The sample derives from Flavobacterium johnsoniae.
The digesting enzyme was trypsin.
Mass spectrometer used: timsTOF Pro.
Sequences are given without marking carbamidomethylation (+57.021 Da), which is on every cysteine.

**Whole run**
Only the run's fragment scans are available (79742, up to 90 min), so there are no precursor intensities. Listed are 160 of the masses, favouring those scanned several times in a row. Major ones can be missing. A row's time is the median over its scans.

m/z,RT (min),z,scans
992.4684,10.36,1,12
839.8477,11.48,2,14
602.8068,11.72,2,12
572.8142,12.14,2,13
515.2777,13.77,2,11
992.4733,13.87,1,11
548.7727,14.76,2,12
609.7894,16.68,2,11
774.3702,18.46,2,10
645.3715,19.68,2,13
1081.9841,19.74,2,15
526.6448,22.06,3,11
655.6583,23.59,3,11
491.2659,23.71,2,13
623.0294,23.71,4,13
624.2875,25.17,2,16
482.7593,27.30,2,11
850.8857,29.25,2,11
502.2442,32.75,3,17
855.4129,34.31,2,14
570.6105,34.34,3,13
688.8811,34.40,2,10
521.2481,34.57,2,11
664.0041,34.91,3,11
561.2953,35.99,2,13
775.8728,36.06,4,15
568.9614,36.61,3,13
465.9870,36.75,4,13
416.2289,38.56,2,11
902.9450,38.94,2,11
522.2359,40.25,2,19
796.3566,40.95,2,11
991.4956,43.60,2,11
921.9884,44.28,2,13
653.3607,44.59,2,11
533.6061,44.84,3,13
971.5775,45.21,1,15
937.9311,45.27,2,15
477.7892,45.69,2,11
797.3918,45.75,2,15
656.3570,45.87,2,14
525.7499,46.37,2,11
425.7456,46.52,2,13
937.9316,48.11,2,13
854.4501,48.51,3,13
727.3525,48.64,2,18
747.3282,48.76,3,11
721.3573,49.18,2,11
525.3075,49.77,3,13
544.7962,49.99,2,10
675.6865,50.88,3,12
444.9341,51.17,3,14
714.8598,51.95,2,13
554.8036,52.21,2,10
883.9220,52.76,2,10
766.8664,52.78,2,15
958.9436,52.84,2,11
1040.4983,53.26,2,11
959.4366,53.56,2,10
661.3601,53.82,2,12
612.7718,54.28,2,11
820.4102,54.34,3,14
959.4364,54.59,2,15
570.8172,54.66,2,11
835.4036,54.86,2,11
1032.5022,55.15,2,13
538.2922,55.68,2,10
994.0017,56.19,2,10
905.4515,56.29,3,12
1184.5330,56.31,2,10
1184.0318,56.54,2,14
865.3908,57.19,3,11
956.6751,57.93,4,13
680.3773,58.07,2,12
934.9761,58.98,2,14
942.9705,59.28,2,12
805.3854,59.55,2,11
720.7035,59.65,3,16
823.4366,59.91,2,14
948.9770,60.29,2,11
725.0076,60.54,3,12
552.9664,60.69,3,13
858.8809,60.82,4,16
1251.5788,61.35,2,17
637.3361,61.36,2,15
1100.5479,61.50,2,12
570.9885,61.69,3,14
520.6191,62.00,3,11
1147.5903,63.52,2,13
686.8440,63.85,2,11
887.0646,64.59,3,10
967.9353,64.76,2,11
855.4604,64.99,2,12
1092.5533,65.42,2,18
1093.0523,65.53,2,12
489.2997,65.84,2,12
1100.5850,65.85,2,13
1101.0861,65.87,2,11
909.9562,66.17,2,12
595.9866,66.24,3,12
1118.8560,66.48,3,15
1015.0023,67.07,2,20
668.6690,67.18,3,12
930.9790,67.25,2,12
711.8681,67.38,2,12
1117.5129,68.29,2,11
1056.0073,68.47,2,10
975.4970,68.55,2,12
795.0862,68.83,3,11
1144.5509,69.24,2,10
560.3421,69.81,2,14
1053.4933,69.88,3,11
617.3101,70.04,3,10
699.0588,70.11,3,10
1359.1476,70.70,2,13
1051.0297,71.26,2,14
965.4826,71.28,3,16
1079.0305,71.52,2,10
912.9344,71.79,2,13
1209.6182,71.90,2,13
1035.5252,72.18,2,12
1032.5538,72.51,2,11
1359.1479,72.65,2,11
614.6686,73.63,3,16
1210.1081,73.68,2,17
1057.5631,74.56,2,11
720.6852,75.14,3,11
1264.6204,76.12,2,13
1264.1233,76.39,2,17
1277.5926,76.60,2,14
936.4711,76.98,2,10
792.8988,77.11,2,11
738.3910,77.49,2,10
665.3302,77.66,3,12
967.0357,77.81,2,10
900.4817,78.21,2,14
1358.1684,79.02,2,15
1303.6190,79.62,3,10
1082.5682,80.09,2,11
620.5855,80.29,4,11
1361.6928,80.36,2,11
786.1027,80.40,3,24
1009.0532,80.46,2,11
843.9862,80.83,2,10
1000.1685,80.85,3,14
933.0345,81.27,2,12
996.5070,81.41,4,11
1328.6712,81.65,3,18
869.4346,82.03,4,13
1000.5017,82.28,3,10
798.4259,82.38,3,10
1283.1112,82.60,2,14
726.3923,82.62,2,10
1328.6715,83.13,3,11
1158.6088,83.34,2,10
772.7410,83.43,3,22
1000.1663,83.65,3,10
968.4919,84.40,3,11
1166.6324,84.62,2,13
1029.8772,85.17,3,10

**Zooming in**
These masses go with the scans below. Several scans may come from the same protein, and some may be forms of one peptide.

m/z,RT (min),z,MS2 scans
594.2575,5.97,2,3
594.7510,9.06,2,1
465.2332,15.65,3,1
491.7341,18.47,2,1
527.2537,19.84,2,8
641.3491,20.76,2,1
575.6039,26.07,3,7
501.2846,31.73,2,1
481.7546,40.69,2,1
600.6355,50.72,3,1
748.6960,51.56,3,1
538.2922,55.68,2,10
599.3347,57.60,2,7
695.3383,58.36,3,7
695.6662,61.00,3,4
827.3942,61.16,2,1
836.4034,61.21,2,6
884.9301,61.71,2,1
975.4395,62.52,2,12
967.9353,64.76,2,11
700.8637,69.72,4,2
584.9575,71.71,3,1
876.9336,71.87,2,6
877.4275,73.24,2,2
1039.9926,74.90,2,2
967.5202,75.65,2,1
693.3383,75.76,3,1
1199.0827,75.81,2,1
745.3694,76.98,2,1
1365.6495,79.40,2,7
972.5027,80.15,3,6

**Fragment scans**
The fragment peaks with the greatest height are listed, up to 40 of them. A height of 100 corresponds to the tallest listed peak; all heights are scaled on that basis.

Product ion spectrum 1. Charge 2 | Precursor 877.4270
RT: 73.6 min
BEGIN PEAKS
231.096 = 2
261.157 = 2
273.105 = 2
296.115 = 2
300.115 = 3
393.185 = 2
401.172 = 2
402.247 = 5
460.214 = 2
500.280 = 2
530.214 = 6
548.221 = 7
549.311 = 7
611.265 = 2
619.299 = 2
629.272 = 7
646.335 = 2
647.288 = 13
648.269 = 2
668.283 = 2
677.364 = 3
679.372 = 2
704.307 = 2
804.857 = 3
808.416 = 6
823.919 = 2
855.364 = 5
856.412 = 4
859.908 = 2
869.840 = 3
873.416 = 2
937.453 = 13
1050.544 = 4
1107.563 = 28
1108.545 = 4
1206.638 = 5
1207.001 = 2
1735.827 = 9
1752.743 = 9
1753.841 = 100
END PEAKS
Interpretation: TN[Deamidated]TTEVGLEMQFLNR
Probability: 95%
Annotation: y3+ at 402.247 | y4+ at 549.311 | y5+ at 677.364 | y6+ at 808.416 | y7+ at 937.453 | y8+ at 1050.544 | y9+ at 1107.563 | y10+ at 1206.638 | b5+ at 548.221 | b6+ at 647.288 | b7+ at 704.307 | b3-H2O+ at 300.115 | b4-H2O+ at 401.172 | b5-H2O+ at 530.214 | b6-H2O+ at 629.272 | p+ at 1753.841

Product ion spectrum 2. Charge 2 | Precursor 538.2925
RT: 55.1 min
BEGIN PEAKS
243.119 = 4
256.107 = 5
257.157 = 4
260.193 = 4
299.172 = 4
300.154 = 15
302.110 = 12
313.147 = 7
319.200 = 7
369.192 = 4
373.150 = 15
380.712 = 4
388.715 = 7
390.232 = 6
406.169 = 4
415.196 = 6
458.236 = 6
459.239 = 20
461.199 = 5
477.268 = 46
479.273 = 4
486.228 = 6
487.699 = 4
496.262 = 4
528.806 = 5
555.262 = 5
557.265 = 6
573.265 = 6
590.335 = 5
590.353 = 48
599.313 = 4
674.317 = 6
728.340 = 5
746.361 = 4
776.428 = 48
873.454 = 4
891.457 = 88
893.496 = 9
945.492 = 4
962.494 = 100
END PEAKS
Interpretation: IADWLSATAK
Probability: 99%
Annotation: y3+ at 319.200 | y4+ at 390.232 | y5+ at 477.268 | y6+ at 590.353 | y7+ at 776.428 | y7++ at 388.715 | y8+ at 891.457 | y9+ at 962.494 | b3+ at 300.154 | b4+ at 486.228 | b5+ at 599.313 | y8-H2O+ at 873.454 | a4+ at 458.236 | internal-DW at 302.110 | internal-ADW at 373.150 | internal-DWL at 415.196

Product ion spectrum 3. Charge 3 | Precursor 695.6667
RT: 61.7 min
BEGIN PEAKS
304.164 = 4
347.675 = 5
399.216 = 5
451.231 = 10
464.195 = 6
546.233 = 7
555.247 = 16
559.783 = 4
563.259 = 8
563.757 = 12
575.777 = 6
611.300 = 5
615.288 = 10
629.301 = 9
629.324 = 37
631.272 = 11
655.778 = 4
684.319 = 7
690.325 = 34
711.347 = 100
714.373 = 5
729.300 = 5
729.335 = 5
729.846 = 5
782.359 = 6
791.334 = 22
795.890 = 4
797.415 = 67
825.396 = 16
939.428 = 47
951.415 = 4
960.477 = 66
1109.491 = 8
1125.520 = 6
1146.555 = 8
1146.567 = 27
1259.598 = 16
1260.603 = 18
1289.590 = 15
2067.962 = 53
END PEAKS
Interpretation: KSVAN[Deamidated]GAPAYWNNPYFER
Probability: 80%
Annotation: y2+ at 304.164 | y3+ at 451.231 | y5+ at 711.347 | y6+ at 825.396 | y7+ at 939.428 | y8+ at 1125.520 | y8++ at 563.259 | b7+ at 629.324 | b9+ at 797.415 | b9++ at 399.216 | b10+ at 960.477 | b11+ at 1146.555 | b12+ at 1260.603 | internal-YWN at 464.195

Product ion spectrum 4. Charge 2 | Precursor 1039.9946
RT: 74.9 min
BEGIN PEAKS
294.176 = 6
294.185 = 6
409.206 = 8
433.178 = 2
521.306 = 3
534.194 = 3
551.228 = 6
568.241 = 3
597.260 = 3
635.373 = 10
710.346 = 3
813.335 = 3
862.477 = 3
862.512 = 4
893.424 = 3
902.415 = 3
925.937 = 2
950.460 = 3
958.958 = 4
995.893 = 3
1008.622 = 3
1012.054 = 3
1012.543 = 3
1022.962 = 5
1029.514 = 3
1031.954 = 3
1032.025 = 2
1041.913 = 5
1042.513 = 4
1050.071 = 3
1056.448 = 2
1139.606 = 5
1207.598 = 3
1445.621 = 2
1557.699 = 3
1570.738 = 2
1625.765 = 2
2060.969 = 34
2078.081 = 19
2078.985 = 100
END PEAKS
Interpretation: YNGNFSEQNYNLLLN[Deamidated]FK
Probability: 85%
Annotation: y2+ at 294.185 | y3+ at 409.206 | y5+ at 635.373 | y7+ at 862.512 | y9+ at 1139.606 | b13+ at 1557.699 | p+ at 2078.985

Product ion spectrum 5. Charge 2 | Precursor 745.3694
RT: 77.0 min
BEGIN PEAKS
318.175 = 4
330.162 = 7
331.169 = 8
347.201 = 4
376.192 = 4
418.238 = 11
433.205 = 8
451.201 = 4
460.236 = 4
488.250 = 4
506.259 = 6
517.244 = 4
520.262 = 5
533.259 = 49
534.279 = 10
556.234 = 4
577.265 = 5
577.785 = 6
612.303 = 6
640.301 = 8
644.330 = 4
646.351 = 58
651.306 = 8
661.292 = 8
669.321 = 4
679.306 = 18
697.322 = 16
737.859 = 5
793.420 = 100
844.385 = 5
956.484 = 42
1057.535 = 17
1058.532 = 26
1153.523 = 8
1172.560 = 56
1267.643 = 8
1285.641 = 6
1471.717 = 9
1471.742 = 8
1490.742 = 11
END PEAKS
Interpretation: GFLDTYFIDATAR
Probability: 99%
Annotation: y3+ at 347.201 | y4+ at 418.238 | y5+ at 533.259 | y6+ at 646.351 | y7+ at 793.420 | y8+ at 956.484 | y9+ at 1057.535 | y10+ at 1172.560 | y11+ at 1285.641 | b4+ at 433.205 | b6+ at 697.322 | b7+ at 844.385 | y9-H2O++ at 520.262 | y10-H2O++ at 577.785 | y11-H2O+ at 1267.643 | b6-H2O+ at 679.306 | a6+ at 669.321

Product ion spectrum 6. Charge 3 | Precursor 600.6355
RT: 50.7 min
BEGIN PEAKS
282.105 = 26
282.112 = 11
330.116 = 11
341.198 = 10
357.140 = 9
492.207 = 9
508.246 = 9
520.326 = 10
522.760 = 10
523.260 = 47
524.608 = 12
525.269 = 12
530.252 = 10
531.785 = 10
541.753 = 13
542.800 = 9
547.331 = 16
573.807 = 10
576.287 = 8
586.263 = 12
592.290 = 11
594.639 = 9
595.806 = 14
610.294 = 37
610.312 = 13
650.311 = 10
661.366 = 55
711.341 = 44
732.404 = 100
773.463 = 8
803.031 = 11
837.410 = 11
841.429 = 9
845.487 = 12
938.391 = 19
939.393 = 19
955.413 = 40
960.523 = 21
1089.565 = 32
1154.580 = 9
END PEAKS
Interpretation: KTFGINALDETSGYQR
Probability: 99%
Annotation: y4+ at 523.260 | y5+ at 610.294 | y6+ at 711.341 | y8+ at 955.413 | b6+ at 661.366 | b7+ at 732.404 | b8+ at 845.487 | b9+ at 960.523 | b10+ at 1089.565 | b11++ at 595.806 | y8-NH3+ at 938.391 | y8-NH3+ M+1 at 939.393

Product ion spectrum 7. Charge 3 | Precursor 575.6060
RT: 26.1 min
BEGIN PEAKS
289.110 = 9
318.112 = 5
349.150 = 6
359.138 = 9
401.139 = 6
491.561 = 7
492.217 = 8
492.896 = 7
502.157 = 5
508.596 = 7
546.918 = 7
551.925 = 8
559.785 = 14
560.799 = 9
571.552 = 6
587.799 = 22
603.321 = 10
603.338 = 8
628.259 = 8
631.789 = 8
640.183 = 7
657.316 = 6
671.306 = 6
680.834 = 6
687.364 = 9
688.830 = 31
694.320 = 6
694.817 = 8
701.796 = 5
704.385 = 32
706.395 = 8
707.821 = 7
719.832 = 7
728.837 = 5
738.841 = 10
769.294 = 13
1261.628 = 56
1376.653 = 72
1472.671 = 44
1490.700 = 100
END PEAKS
Interpretation: no confident match

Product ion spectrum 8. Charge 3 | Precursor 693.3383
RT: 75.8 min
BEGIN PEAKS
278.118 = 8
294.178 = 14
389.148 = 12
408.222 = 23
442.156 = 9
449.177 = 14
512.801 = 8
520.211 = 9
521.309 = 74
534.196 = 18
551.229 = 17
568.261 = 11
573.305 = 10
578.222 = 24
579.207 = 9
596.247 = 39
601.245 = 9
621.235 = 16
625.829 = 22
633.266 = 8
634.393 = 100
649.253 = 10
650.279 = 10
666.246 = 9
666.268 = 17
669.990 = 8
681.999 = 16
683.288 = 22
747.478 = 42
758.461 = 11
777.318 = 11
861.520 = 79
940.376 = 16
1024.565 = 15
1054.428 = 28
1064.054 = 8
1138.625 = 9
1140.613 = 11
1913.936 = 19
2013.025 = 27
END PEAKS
Against scan 4, this peptide measures about 0.98 Da lighter. Shared peaks include scan 4's y2+. Moved by the same mass: that scan's y3+ to 408.222, y5+ to 634.393, y7+ to 861.520, y9+ to 1138.625.
Interpretation: YNGNFSEQNYNLLLNFK
Probability: 99%
Annotation: y2+ at 294.178 | y3+ at 408.222 | y4+ at 521.309 | y5+ at 634.393 | y6+ at 747.478 | y7+ at 861.520 | y8+ at 1024.565 | y8++ at 512.801 | y9+ at 1138.625 | b2+ at 278.118 | b4+ at 449.177 | b5+ at 596.247 | b6+ at 683.288 | b8+ at 940.376 | b9+ at 1054.428 | b6-NH3+ at 666.246

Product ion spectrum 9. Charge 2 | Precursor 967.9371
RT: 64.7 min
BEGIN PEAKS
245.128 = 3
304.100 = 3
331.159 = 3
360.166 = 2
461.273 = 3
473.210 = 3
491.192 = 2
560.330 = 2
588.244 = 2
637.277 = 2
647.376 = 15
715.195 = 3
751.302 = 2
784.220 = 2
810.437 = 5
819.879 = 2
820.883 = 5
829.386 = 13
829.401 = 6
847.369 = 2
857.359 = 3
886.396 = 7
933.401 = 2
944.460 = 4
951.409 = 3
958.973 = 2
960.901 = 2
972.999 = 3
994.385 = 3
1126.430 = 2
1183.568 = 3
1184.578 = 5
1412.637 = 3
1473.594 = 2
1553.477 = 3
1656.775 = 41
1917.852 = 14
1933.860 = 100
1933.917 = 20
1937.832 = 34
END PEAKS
Interpretation: YDPFNNN[Deamidated]QMYSVNSIK
Probability: 50%
Other contenders: YDPFNNNQ[Deamidated]MYSVNSIK, probability 40%; YDPFNN[Deamidated]NQMYSVNSIK, probability 5%; YDPFN[Deamidated]NNQMYSVNSIK, probability 5%
These differ only in where the modification sits.
Annotation (best match): y4+ at 461.273 | y5+ at 560.330 | y6+ at 647.376 | y7+ at 810.437 | y10+ at 1184.578 | y12+ at 1412.637 | y14+ at 1656.775 | y15++ at 886.396 | b6+ at 751.302 | b8+ at 994.385 | y14-H2O++ at 819.879 | internal-PFNNN[Deamidated] at 588.244

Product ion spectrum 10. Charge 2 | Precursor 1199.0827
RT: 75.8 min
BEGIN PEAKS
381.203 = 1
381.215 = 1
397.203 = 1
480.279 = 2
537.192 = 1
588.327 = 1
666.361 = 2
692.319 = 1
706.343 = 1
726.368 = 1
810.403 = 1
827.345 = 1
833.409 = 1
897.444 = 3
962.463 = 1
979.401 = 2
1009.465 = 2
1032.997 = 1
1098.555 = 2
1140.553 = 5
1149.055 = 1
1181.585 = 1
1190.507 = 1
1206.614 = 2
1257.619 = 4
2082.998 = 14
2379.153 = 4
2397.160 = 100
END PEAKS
Interpretation: SNLPADDNSLISSSVSGSWVFSK
Probability: 90%
Annotation: y3+ at 381.215 | y4+ at 480.279 | y5+ at 666.361 | y7+ at 810.403 | y8+ at 897.444 | y12+ at 1257.619 | y20+ at 2082.998 | y21++ at 1098.555 | b8+ at 827.345 | b11+ at 1140.553 | y20-H2O++ at 1032.997 | b10-H2O+ at 1009.465 | p+ at 2397.160

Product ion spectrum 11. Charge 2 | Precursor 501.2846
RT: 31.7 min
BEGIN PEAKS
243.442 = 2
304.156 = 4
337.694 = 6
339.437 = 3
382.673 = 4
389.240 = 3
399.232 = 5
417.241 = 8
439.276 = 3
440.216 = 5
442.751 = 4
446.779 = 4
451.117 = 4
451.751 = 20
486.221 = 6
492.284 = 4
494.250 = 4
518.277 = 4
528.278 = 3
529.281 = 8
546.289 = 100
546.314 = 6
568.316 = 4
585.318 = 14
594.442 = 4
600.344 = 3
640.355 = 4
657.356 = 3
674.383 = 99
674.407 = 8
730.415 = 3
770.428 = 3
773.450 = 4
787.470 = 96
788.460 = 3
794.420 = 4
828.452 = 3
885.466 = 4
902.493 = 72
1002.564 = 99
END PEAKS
Interpretation: VDIKELER
Probability: 99%
Annotation: y2+ at 304.156 | y3+ at 417.241 | y4+ at 546.289 | y5+ at 674.383 | y5++ at 337.694 | y6+ at 787.470 | y7+ at 902.493 | y7++ at 451.751 | b5+ at 585.318 | y3-H2O+ at 399.232 | y4-H2O+ at 528.278 | y5-NH3+ at 657.356 | y6-NH3+ at 770.428 | y7-NH3+ at 885.466 | y7-H2O++ at 442.751 | p-H2O++ at 492.284

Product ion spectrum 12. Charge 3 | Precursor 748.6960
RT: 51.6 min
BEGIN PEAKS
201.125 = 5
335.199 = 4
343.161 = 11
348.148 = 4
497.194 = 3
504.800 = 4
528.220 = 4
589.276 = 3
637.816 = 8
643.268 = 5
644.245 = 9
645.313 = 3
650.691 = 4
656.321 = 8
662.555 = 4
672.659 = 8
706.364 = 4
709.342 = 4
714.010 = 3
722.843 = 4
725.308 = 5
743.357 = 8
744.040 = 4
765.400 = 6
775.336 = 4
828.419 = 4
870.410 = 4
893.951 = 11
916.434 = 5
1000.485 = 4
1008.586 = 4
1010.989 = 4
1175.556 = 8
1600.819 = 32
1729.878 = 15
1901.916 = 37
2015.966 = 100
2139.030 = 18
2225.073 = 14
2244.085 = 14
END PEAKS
Interpretation: N[Deamidated]INDGEAVRVPYSTATGYTSK
Probability: 60%
Other contenders: NIN[Deamidated]DGEAVRVPYSTATGYTSK, probability 40%
These differ only in where the modification sits.
Annotation (best match): y6+ at 656.321 | y11+ at 1175.556 | y12++ at 637.816 | y14++ at 765.400 | y15+ at 1600.819 | y16+ at 1729.878 | y17++ at 893.951 | y18+ at 1901.916 | y19+ at 2015.966 | y19+++ at 672.659 | b3+ at 343.161 | b6+ at 644.245 | y7-H2O+ at 709.342 | b5-H2O+ at 497.194 | a2+ at 201.125 | p+ at 2244.085

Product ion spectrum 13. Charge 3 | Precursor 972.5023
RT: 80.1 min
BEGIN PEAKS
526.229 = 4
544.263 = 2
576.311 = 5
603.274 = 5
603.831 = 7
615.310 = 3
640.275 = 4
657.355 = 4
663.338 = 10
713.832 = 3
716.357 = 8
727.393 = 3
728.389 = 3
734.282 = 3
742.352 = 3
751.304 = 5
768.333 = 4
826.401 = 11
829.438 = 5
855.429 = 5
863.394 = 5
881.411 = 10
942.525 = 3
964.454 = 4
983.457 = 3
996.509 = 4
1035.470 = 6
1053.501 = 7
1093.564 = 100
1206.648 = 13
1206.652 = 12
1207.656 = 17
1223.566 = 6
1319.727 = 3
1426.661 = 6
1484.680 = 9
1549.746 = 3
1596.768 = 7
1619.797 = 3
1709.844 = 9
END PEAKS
Interpretation: NTYFNQITASTQGGLIIPGIYSLSNSR
Probability: 99%
Annotation: y5+ at 576.311 | y6+ at 663.338 | y7+ at 826.401 | y9+ at 996.509 | y10+ at 1093.564 | y11+ at 1206.648 | y11++ at 603.831 | y12+ at 1319.727 | b4+ at 526.229 | b5+ at 640.275 | b6+ at 768.333 | b7+ at 881.411 | b9+ at 1053.501 | b13+ at 1426.661 | b15+ at 1596.768 | b16+ at 1709.844 | b6-NH3+ at 751.304 | b7-H2O+ at 863.394 | b8-H2O+ at 964.454 | b11-H2O+ at 1223.566 | y11+ M+1 at 1207.656

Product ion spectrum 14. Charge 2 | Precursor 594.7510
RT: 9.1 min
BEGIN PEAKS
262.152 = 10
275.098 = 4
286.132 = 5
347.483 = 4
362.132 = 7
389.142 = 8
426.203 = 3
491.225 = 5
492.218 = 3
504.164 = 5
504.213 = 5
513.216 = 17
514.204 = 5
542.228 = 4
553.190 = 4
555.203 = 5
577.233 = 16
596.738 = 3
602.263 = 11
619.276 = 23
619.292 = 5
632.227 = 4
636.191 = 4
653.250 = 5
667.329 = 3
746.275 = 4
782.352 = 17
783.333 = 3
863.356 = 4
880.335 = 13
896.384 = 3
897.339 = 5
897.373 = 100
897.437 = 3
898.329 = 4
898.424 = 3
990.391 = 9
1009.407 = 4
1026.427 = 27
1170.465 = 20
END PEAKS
Interpretation: YQN[Deamidated]YQNDSR
Probability: 95%
Annotation: y2+ at 262.152 | y4+ at 491.225 | y5+ at 619.276 | y6+ at 782.352 | y7+ at 897.373 | y8++ at 513.216 | y5-NH3+ at 602.263 | y7-NH3+ at 880.335 | y8-H2O++ at 504.213 | b2-NH3+ at 275.098 | b3-H2O+ at 389.142 | b4-NH3+ at 553.190

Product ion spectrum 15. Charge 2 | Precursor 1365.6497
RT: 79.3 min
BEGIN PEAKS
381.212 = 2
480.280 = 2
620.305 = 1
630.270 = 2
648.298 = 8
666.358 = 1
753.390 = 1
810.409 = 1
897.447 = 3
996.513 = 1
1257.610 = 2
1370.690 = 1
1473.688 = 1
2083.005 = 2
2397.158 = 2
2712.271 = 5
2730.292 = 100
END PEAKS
Against scan 10, the neutral mass is about 333.13 Da heavier. Shared peaks include that scan's y3+, y4+, y5+, y7+, y8+, y12+ and y20+. Moved by the same mass: that scan's b11+ to 1473.688 (b14+ here).
Interpretation: DAFSNLPADDNSLISSSVSGSWVFSK
Probability: 90%
Annotation: y3+ at 381.212 | y4+ at 480.280 | y5+ at 666.358 | y6+ at 753.390 | y7+ at 810.409 | y8+ at 897.447 | y9+ at 996.513 | y12+ at 1257.610 | y13+ at 1370.690 | y20+ at 2083.005 | y23+ at 2397.158 | b6+ at 648.298 | b14+ at 1473.688 | a6+ at 620.305 | p+ at 2730.292

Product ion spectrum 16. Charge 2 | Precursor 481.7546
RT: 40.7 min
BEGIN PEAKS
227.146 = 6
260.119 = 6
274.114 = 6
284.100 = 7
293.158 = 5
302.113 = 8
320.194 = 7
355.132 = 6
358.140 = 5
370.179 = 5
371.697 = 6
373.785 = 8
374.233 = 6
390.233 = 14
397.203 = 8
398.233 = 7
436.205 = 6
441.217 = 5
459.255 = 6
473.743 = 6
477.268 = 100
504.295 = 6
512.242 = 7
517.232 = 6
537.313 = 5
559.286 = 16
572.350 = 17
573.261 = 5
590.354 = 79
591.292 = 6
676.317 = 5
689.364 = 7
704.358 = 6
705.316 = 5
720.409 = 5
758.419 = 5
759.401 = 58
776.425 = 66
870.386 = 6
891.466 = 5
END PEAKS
Compared with scan 2, the neutral mass is about 113.08 Da lighter. The peaks in common include that scan's y4+, y5+, y6+, y7+ and y8+.
Interpretation: ADWLSATAK
Probability: 90%
Annotation: y4+ at 390.233 | y5+ at 477.268 | y6+ at 590.354 | y7+ at 776.425 | y8+ at 891.466 | b5+ at 573.261 | y5-H2O+ at 459.255 | y6-H2O+ at 572.350 | y7-H2O+ at 758.419 | y7-NH3+ at 759.401 | internal-DW at 302.113

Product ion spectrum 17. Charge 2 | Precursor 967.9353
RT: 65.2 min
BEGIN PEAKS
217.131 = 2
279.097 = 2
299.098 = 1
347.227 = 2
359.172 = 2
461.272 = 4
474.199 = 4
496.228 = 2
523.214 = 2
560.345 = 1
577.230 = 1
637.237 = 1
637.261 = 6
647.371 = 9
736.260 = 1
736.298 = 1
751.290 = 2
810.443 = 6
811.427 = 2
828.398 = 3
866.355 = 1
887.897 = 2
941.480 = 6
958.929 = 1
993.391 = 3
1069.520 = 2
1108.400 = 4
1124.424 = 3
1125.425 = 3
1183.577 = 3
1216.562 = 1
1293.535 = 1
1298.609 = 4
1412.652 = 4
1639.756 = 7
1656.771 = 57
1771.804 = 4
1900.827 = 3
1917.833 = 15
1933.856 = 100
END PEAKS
Interpretation: YDPFNN[Deamidated]NQMYSVNSIK
Probability: 95%
Annotation: y3+ at 347.227 | y4+ at 461.272 | y5+ at 560.345 | y6+ at 647.371 | y7+ at 810.443 | y8+ at 941.480 | y9+ at 1069.520 | y10+ at 1183.577 | y11+ at 1298.609 | y12+ at 1412.652 | y14+ at 1656.771 | y15+ at 1771.804 | b2+ at 279.097 | b4+ at 523.214 | b5+ at 637.261 | b9+ at 1125.425 | y14-NH3+ at 1639.756 | b9-NH3+ at 1108.400 | p-H2O++ at 958.929 | internal-PFN at 359.172 | internal-DPFN at 474.199

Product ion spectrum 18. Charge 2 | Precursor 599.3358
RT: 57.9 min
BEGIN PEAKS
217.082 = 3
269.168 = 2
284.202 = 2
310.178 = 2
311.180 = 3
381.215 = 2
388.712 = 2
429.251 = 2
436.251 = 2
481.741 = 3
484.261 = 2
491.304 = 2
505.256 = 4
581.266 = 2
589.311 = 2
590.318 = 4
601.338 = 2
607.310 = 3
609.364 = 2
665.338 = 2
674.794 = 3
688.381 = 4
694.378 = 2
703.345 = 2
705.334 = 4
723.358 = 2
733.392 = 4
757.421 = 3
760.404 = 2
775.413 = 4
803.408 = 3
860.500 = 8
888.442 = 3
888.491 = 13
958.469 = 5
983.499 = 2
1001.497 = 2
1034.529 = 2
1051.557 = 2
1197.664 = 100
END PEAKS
Interpretation: RIGFDVSLYK
Probability: 90%
Annotation: y2+ at 310.178 | y5+ at 609.364 | b5+ at 589.311 | b6+ at 688.381 | b7+ at 775.413 | b8+ at 888.491 | b9+ at 1051.557 | b9-NH3+ at 1034.529 | a8+ at 860.500 | p+ at 1197.664

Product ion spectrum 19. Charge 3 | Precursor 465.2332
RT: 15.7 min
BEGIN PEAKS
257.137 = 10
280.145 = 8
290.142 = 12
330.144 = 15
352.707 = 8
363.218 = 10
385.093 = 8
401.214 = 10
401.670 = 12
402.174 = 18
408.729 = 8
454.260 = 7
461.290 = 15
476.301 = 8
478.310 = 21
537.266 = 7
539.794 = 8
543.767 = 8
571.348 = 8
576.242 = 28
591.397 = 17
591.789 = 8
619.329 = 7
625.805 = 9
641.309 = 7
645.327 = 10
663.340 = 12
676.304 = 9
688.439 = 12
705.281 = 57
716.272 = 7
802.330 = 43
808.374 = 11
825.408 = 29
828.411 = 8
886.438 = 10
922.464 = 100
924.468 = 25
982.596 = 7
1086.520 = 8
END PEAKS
Interpretation: AAS[Dehydrated]PYPYERETK
Probability: 40%
Annotation: y6+ at 825.408 | y7+ at 922.464 | y9++ at 591.789 | y5-NH3+ at 645.327 | y6-NH3+ at 808.374 | internal-S[Dehydrated]PY at 330.144

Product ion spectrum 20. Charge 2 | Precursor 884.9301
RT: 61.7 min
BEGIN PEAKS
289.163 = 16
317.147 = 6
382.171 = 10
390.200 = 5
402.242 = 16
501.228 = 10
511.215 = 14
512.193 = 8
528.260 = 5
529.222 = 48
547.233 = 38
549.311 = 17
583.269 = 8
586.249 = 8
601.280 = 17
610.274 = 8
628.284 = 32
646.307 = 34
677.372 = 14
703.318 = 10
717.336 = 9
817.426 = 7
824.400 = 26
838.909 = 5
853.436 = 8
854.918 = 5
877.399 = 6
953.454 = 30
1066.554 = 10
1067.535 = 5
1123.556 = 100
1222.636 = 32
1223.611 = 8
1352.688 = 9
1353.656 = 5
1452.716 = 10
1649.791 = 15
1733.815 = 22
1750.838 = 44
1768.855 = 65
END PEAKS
Relative to scan 1, this peptide measures about 15.01 Da heavier. The peaks in common include that scan's y3+, y4+ and y5+.
Interpretation: TNTTEVGLEM[Oxidation]QFLNR
Probability: 99%
Annotation: y2+ at 289.163 | y3+ at 402.242 | y4+ at 549.311 | y5+ at 677.372 | y6+ at 824.400 | y7+ at 953.454 | y8+ at 1066.554 | y9+ at 1123.556 | y10+ at 1222.636 | y12+ at 1452.716 | b3+ at 317.147 | b5+ at 547.233 | b6+ at 646.307 | b7+ at 703.318 | y14-H2O+ at 1649.791 | b5-H2O+ at 529.222 | b6-H2O+ at 628.284 | p+ at 1768.855

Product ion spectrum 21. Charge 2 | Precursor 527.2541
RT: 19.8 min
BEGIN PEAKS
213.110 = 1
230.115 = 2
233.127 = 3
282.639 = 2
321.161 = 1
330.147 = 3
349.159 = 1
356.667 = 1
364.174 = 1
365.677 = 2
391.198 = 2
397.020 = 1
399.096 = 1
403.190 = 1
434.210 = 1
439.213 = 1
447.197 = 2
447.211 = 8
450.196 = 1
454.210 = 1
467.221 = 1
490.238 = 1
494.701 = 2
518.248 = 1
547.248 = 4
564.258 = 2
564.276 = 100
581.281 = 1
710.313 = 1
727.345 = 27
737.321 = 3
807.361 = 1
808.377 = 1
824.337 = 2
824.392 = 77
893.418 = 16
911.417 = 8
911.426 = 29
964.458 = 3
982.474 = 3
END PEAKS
Interpretation: AASPYPYER
Probability: 99%
Annotation: y3+ at 467.221 | y4+ at 564.276 | y4++ at 282.639 | y5+ at 727.345 | y5++ at 364.174 | y6+ at 824.392 | y7+ at 911.426 | y8+ at 982.474 | b3+ at 230.115 | b5+ at 490.238 | y3-NH3+ at 450.196 | y4-NH3+ at 547.248 | y5-NH3+ at 710.313 | y6-NH3+ at 807.361 | y7-H2O+ at 893.418 | y7-H2O++ at 447.211 | y8-H2O+ at 964.458 | p-H2O++ at 518.248

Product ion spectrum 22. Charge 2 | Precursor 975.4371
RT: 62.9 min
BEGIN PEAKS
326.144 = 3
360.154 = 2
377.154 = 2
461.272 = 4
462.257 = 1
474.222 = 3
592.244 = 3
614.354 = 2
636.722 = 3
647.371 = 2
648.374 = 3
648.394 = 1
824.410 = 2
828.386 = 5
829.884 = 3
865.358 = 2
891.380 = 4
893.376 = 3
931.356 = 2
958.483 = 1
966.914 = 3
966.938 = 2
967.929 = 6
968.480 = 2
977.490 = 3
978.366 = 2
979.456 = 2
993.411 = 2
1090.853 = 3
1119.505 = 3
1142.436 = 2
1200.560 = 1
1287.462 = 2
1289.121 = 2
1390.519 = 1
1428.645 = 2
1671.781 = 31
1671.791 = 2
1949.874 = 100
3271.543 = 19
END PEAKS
Relative to scan 17, the neutral mass is about 15.00 Da heavier. Shared peaks include scan 17's y4+ and y6+. Moved by the same mass: that scan's y14+ to 1671.781.
Interpretation: YDPFNNNQM[Oxidation]YSVNSIK
Probability: 90%
Annotation: y4+ at 461.272 | y6+ at 647.371 | y14+ at 1671.781 | b7+ at 865.358 | b8+ at 993.411 | b11+ at 1390.519 | p-NH3++ at 966.914 | p+ at 1949.874

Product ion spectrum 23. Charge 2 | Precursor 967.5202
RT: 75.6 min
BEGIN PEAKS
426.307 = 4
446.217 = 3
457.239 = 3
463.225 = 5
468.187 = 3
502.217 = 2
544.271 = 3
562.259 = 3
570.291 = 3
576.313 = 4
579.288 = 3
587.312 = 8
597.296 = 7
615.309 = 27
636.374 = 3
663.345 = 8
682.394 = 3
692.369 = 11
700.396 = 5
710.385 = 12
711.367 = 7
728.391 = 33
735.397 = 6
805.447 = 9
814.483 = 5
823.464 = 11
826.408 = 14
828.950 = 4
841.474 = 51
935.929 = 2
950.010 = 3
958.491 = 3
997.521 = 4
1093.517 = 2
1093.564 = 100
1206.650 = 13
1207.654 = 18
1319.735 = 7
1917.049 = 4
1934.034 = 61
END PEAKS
Compared with scan 13, the neutral mass is about 981.46 Da lighter. Recurring here: that scan's y5+, y6+, y7+, y10+, y11+ and y12+. Moved by the same mass: scan 13's b15+ to 615.309 (b7+ here), b16+ to 728.391 (b8+ here).
Interpretation: ASTQGGLIIPGIYSLSNSR
Probability: 90%
Annotation: y4+ at 463.225 | y5+ at 576.313 | y6+ at 663.345 | y7+ at 826.408 | y10+ at 1093.564 | y11+ at 1206.650 | y12+ at 1319.735 | b6+ at 502.217 | b7+ at 615.309 | b8+ at 728.391 | b9+ at 841.474 | y16-H2O++ at 828.950 | b7-H2O+ at 597.296 | b8-H2O+ at 710.385 | b8-NH3+ at 711.367 | b9-H2O+ at 823.464 | a7+ at 587.312 | a8+ at 700.396 | p+ at 1934.034 | y11+ M+1 at 1207.654

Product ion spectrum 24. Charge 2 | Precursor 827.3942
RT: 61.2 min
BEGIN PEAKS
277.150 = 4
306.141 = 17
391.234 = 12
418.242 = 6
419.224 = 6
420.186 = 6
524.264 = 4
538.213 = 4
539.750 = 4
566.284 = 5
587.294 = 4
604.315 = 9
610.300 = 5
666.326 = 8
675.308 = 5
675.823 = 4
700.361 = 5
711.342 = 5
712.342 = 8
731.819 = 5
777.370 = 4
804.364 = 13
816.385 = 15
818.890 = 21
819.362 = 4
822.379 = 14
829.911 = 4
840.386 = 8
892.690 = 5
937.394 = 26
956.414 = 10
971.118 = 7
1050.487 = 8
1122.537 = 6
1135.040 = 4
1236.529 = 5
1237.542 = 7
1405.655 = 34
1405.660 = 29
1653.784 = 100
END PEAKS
Interpretation: TFGINALDE[Dehydrated]TSGYQR
Probability: 65%
Other contenders: TFGINALD[Dehydrated]ETSGYQR, probability 20%
These differ only in where the modification sits.
Annotation (best match): y5+ at 610.300 | y6+ at 711.342 | y7+ at 822.379 | y8+ at 937.394 | y9+ at 1050.487 | y13+ at 1405.660 | b3+ at 306.141 | b4+ at 419.224 | b6+ at 604.315 | y7-H2O+ at 804.364 | y12-NH3++ at 666.326 | b7-NH3+ at 700.361 | a4+ at 391.234 | p-NH3++ at 818.890 | p+ at 1653.784

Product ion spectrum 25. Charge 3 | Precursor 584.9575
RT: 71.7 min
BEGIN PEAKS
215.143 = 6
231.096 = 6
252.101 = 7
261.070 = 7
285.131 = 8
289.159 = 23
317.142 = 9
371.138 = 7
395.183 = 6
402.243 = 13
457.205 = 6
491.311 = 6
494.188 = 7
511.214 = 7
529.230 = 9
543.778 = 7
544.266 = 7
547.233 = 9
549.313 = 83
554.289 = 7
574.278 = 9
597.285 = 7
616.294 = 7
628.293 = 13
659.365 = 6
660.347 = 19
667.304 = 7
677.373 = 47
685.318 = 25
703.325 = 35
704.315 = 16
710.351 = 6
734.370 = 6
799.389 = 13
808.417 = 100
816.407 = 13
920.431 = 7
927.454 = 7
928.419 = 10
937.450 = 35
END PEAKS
Relative to scan 1, this peptide measures about 0.99 Da lighter. The peaks in common include that scan's y3+, y4+, y5+, y6+ and y7+. Moved by the same mass: scan 1's b5+ to 547.233, b7+ to 703.325.
Interpretation: TNTTEVGLEMQFLNR
Probability: 99%
Annotation: y2+ at 289.159 | y3+ at 402.243 | y4+ at 549.313 | y5+ at 677.373 | y6+ at 808.417 | y7+ at 937.450 | y9++ at 554.289 | b3+ at 317.142 | b5+ at 547.233 | b7+ at 703.325 | b8+ at 816.407 | y5-NH3+ at 660.347 | y7-NH3+ at 920.431 | y12-NH3++ at 710.351 | b5-H2O+ at 529.230 | b6-H2O+ at 628.293 | b7-H2O+ at 685.318 | b8-NH3+ at 799.389 | b9-H2O+ at 927.454 | b9-NH3+ at 928.419 | internal-TE at 231.096

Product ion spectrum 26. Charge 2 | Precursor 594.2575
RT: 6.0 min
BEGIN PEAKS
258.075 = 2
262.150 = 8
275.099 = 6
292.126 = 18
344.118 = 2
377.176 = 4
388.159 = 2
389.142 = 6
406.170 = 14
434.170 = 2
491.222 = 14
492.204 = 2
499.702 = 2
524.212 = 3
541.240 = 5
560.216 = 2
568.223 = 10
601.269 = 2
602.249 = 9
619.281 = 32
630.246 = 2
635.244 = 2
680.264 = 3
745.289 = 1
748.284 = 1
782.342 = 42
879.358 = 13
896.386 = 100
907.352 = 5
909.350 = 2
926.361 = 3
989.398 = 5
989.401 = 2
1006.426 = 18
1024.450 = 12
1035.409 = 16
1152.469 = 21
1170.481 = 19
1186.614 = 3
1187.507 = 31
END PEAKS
Against scan 14, the neutral mass is about 0.99 Da lighter. The peaks in common include that scan's y2+, y4+, y5+ and y6+. Shifted by that mass: scan 14's y7+ to 896.386.
Interpretation: YQNYQNDSR
Probability: 99%
Annotation: y2+ at 262.150 | y3+ at 377.176 | y4+ at 491.222 | y5+ at 619.281 | y6+ at 782.342 | y7+ at 896.386 | y8+ at 1024.450 | b2+ at 292.126 | b3+ at 406.170 | b7+ at 926.361 | y5-H2O+ at 601.269 | y5-NH3+ at 602.249 | y7-NH3+ at 879.358 | y8-H2O+ at 1006.426 | b2-NH3+ at 275.099 | b3-H2O+ at 388.159 | b3-NH3+ at 389.142 | b5-NH3+ at 680.264 | b7-NH3+ at 909.350 | p+ at 1187.507

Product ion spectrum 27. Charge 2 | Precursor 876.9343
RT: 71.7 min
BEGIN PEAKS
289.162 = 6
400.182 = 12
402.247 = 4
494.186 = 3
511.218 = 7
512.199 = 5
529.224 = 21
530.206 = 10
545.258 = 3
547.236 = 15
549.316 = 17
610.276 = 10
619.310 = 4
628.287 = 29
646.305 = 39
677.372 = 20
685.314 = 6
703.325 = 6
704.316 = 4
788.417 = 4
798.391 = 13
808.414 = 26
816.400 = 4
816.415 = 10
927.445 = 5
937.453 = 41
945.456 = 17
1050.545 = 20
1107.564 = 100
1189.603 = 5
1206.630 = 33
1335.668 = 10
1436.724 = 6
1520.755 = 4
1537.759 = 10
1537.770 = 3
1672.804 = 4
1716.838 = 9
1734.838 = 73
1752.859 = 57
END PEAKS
The same neutral mass as scan 25, at another charge and at about the same time. The peaks in common include that scan's b7+, b8+, y2+, y3+, y4+, y5+, y6+ and y7+.
Interpretation: TNTTEVGLEMQFLNR
Probability: 99%
Annotation: y2+ at 289.162 | y3+ at 402.247 | y4+ at 549.316 | y5+ at 677.372 | y6+ at 808.414 | y7+ at 937.453 | y8+ at 1050.545 | y9+ at 1107.564 | y10+ at 1206.630 | y11+ at 1335.668 | y12+ at 1436.724 | y13+ at 1537.770 | b5+ at 547.236 | b6+ at 646.305 | b7+ at 703.325 | b8+ at 816.415 | b9+ at 945.456 | y10-NH3+ at 1189.603 | y13-NH3+ at 1520.755 | b4-H2O+ at 400.182 | b5-H2O+ at 529.224 | b5-NH3+ at 530.206 | b6-H2O+ at 628.287 | b7-H2O+ at 685.314 | b8-H2O+ at 798.391 | b9-H2O+ at 927.445 | a8+ at 788.417 | p+ at 1752.859

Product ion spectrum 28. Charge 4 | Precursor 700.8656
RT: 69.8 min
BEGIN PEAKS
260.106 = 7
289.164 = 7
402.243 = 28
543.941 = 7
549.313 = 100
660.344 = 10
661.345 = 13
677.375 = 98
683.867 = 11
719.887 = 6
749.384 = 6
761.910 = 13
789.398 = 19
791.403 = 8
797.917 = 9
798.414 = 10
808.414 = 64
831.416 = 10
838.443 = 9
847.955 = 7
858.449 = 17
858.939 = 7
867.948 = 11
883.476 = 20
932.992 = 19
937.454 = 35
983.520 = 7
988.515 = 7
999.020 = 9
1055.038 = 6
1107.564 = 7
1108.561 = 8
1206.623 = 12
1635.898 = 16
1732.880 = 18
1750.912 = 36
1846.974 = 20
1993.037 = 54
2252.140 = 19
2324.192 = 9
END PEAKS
Relative to scan 27, the neutral mass is about 1047.58 Da heavier. Recurring here: scan 27's y2+, y3+, y4+, y5+, y6+, y7+, y9+ and y10+. Shifted by that mass: scan 27's b7+ to 1750.912 (b16+ here), b9+ to 1993.037 (b18+ here).
Interpretation: NNPDLRPIKTNTTEVGLEMQFLNR
Probability: 90%
Annotation: y2+ at 289.164 | y3+ at 402.243 | y4+ at 549.313 | y5+ at 677.375 | y6+ at 808.414 | y7+ at 937.454 | y9+ at 1107.564 | y10+ at 1206.623 | b14++ at 797.917 | b16+ at 1750.912 | b18+ at 1993.037 | b20+ at 2252.140 | y5-NH3+ at 660.344 | b7-H2O+ at 789.398 | b15-H2O++ at 838.443 | b16-H2O+ at 1732.880 | b17-NH3+ at 1846.974 | b18-NH3++ at 988.515 | internal-MQ at 260.106 | b14++ M+1 at 798.414 | y9+ M+1 at 1108.561

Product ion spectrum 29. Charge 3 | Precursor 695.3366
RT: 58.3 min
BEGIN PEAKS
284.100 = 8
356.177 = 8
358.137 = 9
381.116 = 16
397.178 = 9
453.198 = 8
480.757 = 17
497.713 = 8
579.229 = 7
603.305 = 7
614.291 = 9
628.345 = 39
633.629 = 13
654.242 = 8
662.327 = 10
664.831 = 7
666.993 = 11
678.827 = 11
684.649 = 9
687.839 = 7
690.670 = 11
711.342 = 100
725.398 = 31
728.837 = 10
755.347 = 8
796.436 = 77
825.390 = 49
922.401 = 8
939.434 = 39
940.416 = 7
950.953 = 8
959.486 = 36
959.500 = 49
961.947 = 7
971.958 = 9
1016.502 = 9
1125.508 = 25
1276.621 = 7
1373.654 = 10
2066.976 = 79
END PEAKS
Interpretation: KSVANGAPAYWNNPYFER
Probability: 90%
Annotation: y4+ at 614.291 | y5+ at 711.342 | y5++ at 356.177 | y6+ at 825.390 | y7+ at 939.434 | y8+ at 1125.508 | y11++ at 728.837 | b7+ at 628.345 | b8+ at 725.398 | b9+ at 796.436 | b10+ at 959.500 | b13+ at 1373.654 | y7-NH3+ at 922.401 | y12-H2O++ at 755.347 | b13-NH3++ at 678.827

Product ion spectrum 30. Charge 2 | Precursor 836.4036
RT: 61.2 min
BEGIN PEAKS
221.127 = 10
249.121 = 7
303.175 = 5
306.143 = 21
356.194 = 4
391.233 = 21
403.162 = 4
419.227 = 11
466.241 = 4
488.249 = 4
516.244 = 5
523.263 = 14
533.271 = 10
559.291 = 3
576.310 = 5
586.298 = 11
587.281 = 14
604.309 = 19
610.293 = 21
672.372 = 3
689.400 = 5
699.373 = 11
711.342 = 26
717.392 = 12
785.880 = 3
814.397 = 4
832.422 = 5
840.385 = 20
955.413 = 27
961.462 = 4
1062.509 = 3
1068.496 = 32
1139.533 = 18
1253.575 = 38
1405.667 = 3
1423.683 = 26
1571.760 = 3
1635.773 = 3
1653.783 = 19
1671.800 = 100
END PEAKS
Relative to scan 6, the neutral mass is about 128.09 Da lighter. Shared peaks include that scan's y4+, y5+, y6+ and y8+. Shifted by that mass: that scan's b6+ to 533.271 (b5+ here), b7+ to 604.309 (b6+ here), b8+ to 717.392 (b7+ here), b9+ to 832.422 (b8+ here), b10+ to 961.462 (b9+ here).
Interpretation: TFGINALDETSGYQR
Probability: 99%
Annotation: y2+ at 303.175 | y3+ at 466.241 | y4+ at 523.263 | y5+ at 610.293 | y6+ at 711.342 | y7+ at 840.385 | y8+ at 955.413 | y9+ at 1068.496 | y10+ at 1139.533 | y11+ at 1253.575 | y13+ at 1423.683 | y14++ at 785.880 | b2+ at 249.121 | b3+ at 306.143 | b4+ at 419.227 | b5+ at 533.271 | b6+ at 604.309 | b7+ at 717.392 | b8+ at 832.422 | b9+ at 961.462 | b10+ at 1062.509 | y13-H2O+ at 1405.667 | b5-NH3+ at 516.244 | b6-H2O+ at 586.298 | b6-NH3+ at 587.281 | a2+ at 221.127 | a4+ at 391.233 | a6+ at 576.310 | a7+ at 689.400 | p+ at 1671.800 | internal-GINA at 356.194

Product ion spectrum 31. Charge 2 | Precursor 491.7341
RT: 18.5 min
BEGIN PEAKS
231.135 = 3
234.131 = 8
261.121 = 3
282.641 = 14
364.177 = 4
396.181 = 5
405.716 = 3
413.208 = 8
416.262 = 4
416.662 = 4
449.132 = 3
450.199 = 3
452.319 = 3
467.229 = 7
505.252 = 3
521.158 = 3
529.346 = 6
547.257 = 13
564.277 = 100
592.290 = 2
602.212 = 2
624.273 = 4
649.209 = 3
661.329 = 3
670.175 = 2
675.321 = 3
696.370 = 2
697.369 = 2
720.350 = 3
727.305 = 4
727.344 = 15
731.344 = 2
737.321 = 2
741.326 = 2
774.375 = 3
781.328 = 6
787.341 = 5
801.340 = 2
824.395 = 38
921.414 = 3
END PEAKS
Against scan 21, this peptide measures about 71.04 Da lighter. The peaks in common include scan 21's y3+, y4+, y4++, y5+, y5++ and y6+.
Interpretation: ASPYPYER
Probability: 98%
Annotation: y3+ at 467.229 | y4+ at 564.277 | y4++ at 282.641 | y5+ at 727.344 | y5++ at 364.177 | y6+ at 824.395 | y3-NH3+ at 450.199 | y4-NH3+ at 547.257

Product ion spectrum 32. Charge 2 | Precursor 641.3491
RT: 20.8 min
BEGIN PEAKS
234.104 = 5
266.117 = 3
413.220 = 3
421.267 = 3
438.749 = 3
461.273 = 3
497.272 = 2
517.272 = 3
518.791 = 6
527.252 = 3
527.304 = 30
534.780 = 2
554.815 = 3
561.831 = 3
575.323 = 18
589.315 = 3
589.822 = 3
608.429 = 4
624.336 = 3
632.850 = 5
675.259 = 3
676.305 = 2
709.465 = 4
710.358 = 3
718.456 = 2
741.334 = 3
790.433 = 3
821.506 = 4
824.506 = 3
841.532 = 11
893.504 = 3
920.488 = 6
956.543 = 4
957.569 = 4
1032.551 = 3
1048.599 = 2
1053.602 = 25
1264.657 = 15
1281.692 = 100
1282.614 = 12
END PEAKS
Interpretation: NNPDLRPIKTN
Probability: 99%
Annotation: y2+ at 234.104 | y7+ at 841.532 | y7++ at 421.267 | y8+ at 956.543 | y9+ at 1053.602 | y9++ at 527.304 | b6+ at 710.358 | b8+ at 920.488 | b9+ at 1048.599 | b10++ at 575.323 | y7-NH3+ at 824.506 | y9-NH3++ at 518.791 | p+ at 1281.692

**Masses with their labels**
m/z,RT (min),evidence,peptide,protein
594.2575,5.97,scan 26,YQNYQNDSR,SusC-like TonB-dependent receptor (A5FMY7)
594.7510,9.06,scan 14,YQN[Deamidated]YQNDSR,SusC-like TonB-dependent receptor (A5FMY7)
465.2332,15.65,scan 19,AAS[Dehydrated]PYPYERETK (only a guess),"SusC-like TonB-dependent receptor (A5FMY7), if the peptide is right"
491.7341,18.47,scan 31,ASPYPYER,SusC-like TonB-dependent receptor (A5FMY7)
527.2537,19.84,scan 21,AASPYPYER,SusC-like TonB-dependent receptor (A5FMY7)
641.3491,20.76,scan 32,NNPDLRPIKTN,SusC-like TonB-dependent receptor (A5FMY7)
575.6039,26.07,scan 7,unknown,-
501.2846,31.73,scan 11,VDIKELER,SusC-like TonB-dependent receptor (A5FMY7)
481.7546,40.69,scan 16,ADWLSATAK,SusC-like TonB-dependent receptor (A5FMY7)
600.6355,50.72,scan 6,KTFGINALDETSGYQR,SusC-like TonB-dependent receptor (A5FMY7)
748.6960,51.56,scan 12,N[Deamidated]INDGEAVRVPYSTATGYTSK (site uncertain),SusC-like TonB-dependent receptor (A5FMY7)
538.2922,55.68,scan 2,IADWLSATAK,SusC-like TonB-dependent receptor (A5FMY7)
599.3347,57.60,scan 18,RIGFDVSLYK,SusC-like TonB-dependent receptor (A5FMY7)
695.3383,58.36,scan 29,KSVANGAPAYWNNPYFER,SusC-like TonB-dependent receptor (A5FMY7)
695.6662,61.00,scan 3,KSVAN[Deamidated]GAPAYWNNPYFER (uncertain),"SusC-like TonB-dependent receptor (A5FMY7), if the peptide is right"
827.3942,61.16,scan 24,TFGINALDE[Dehydrated]TSGYQR (site uncertain),SusC-like TonB-dependent receptor (A5FMY7)
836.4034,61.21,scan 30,TFGINALDETSGYQR,SusC-like TonB-dependent receptor (A5FMY7)
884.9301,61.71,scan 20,TNTTEVGLEM[Oxidation]QFLNR,SusC-like TonB-dependent receptor (A5FMY7)
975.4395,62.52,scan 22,YDPFNNNQM[Oxidation]YSVNSIK,SusC-like TonB-dependent receptor (A5FMY7)
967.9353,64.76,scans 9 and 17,YDPFNN[Deamidated]NQMYSVNSIK,SusC-like TonB-dependent receptor (A5FMY7)
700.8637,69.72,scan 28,NNPDLRPIKTNTTEVGLEMQFLNR,SusC-like TonB-dependent receptor (A5FMY7)
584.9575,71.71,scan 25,TNTTEVGLEMQFLNR,SusC-like TonB-dependent receptor (A5FMY7)
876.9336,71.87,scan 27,TNTTEVGLEMQFLNR,SusC-like TonB-dependent receptor (A5FMY7)
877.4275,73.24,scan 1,TN[Deamidated]TTEVGLEMQFLNR,SusC-like TonB-dependent receptor (A5FMY7)
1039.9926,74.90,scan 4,YNGNFSEQNYNLLLN[Deamidated]FK,SusC-like TonB-dependent receptor (A5FMY7)
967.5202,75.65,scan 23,ASTQGGLIIPGIYSLSNSR,SusC-like TonB-dependent receptor (A5FMY7)
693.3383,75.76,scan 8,YNGNFSEQNYNLLLNFK,SusC-like TonB-dependent receptor (A5FMY7)
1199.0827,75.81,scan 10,SNLPADDNSLISSSVSGSWVFSK,SusC-like TonB-dependent receptor (A5FMY7)
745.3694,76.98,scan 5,GFLDTYFIDATAR,SusC-like TonB-dependent receptor (A5FMY7)
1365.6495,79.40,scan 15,DAFSNLPADDNSLISSSVSGSWVFSK,SusC-like TonB-dependent receptor (A5FMY7)
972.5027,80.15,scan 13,NTYFNQITASTQGGLIIPGIYSLSNSR,SusC-like TonB-dependent receptor (A5FMY7)

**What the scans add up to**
- Scans 1, 2, 4, 5, 6, 8, 9, 10, 11, 12, 13, 14, 15, 16, 17, 18, 20, 21, 22, 23, 24, 25, 26, 27, 28, 29, 30, 31 and 32: 21 peptides of SusC-like TonB-dependent receptor (Fjoh_0403, A5FMY7). These scans cover residues 450-457, 472-498, 511-520, 541-573, 592-627, 643-655, 657-682 and 717-787 of its 1083 residues. Scans 3 and 19 may belong here too.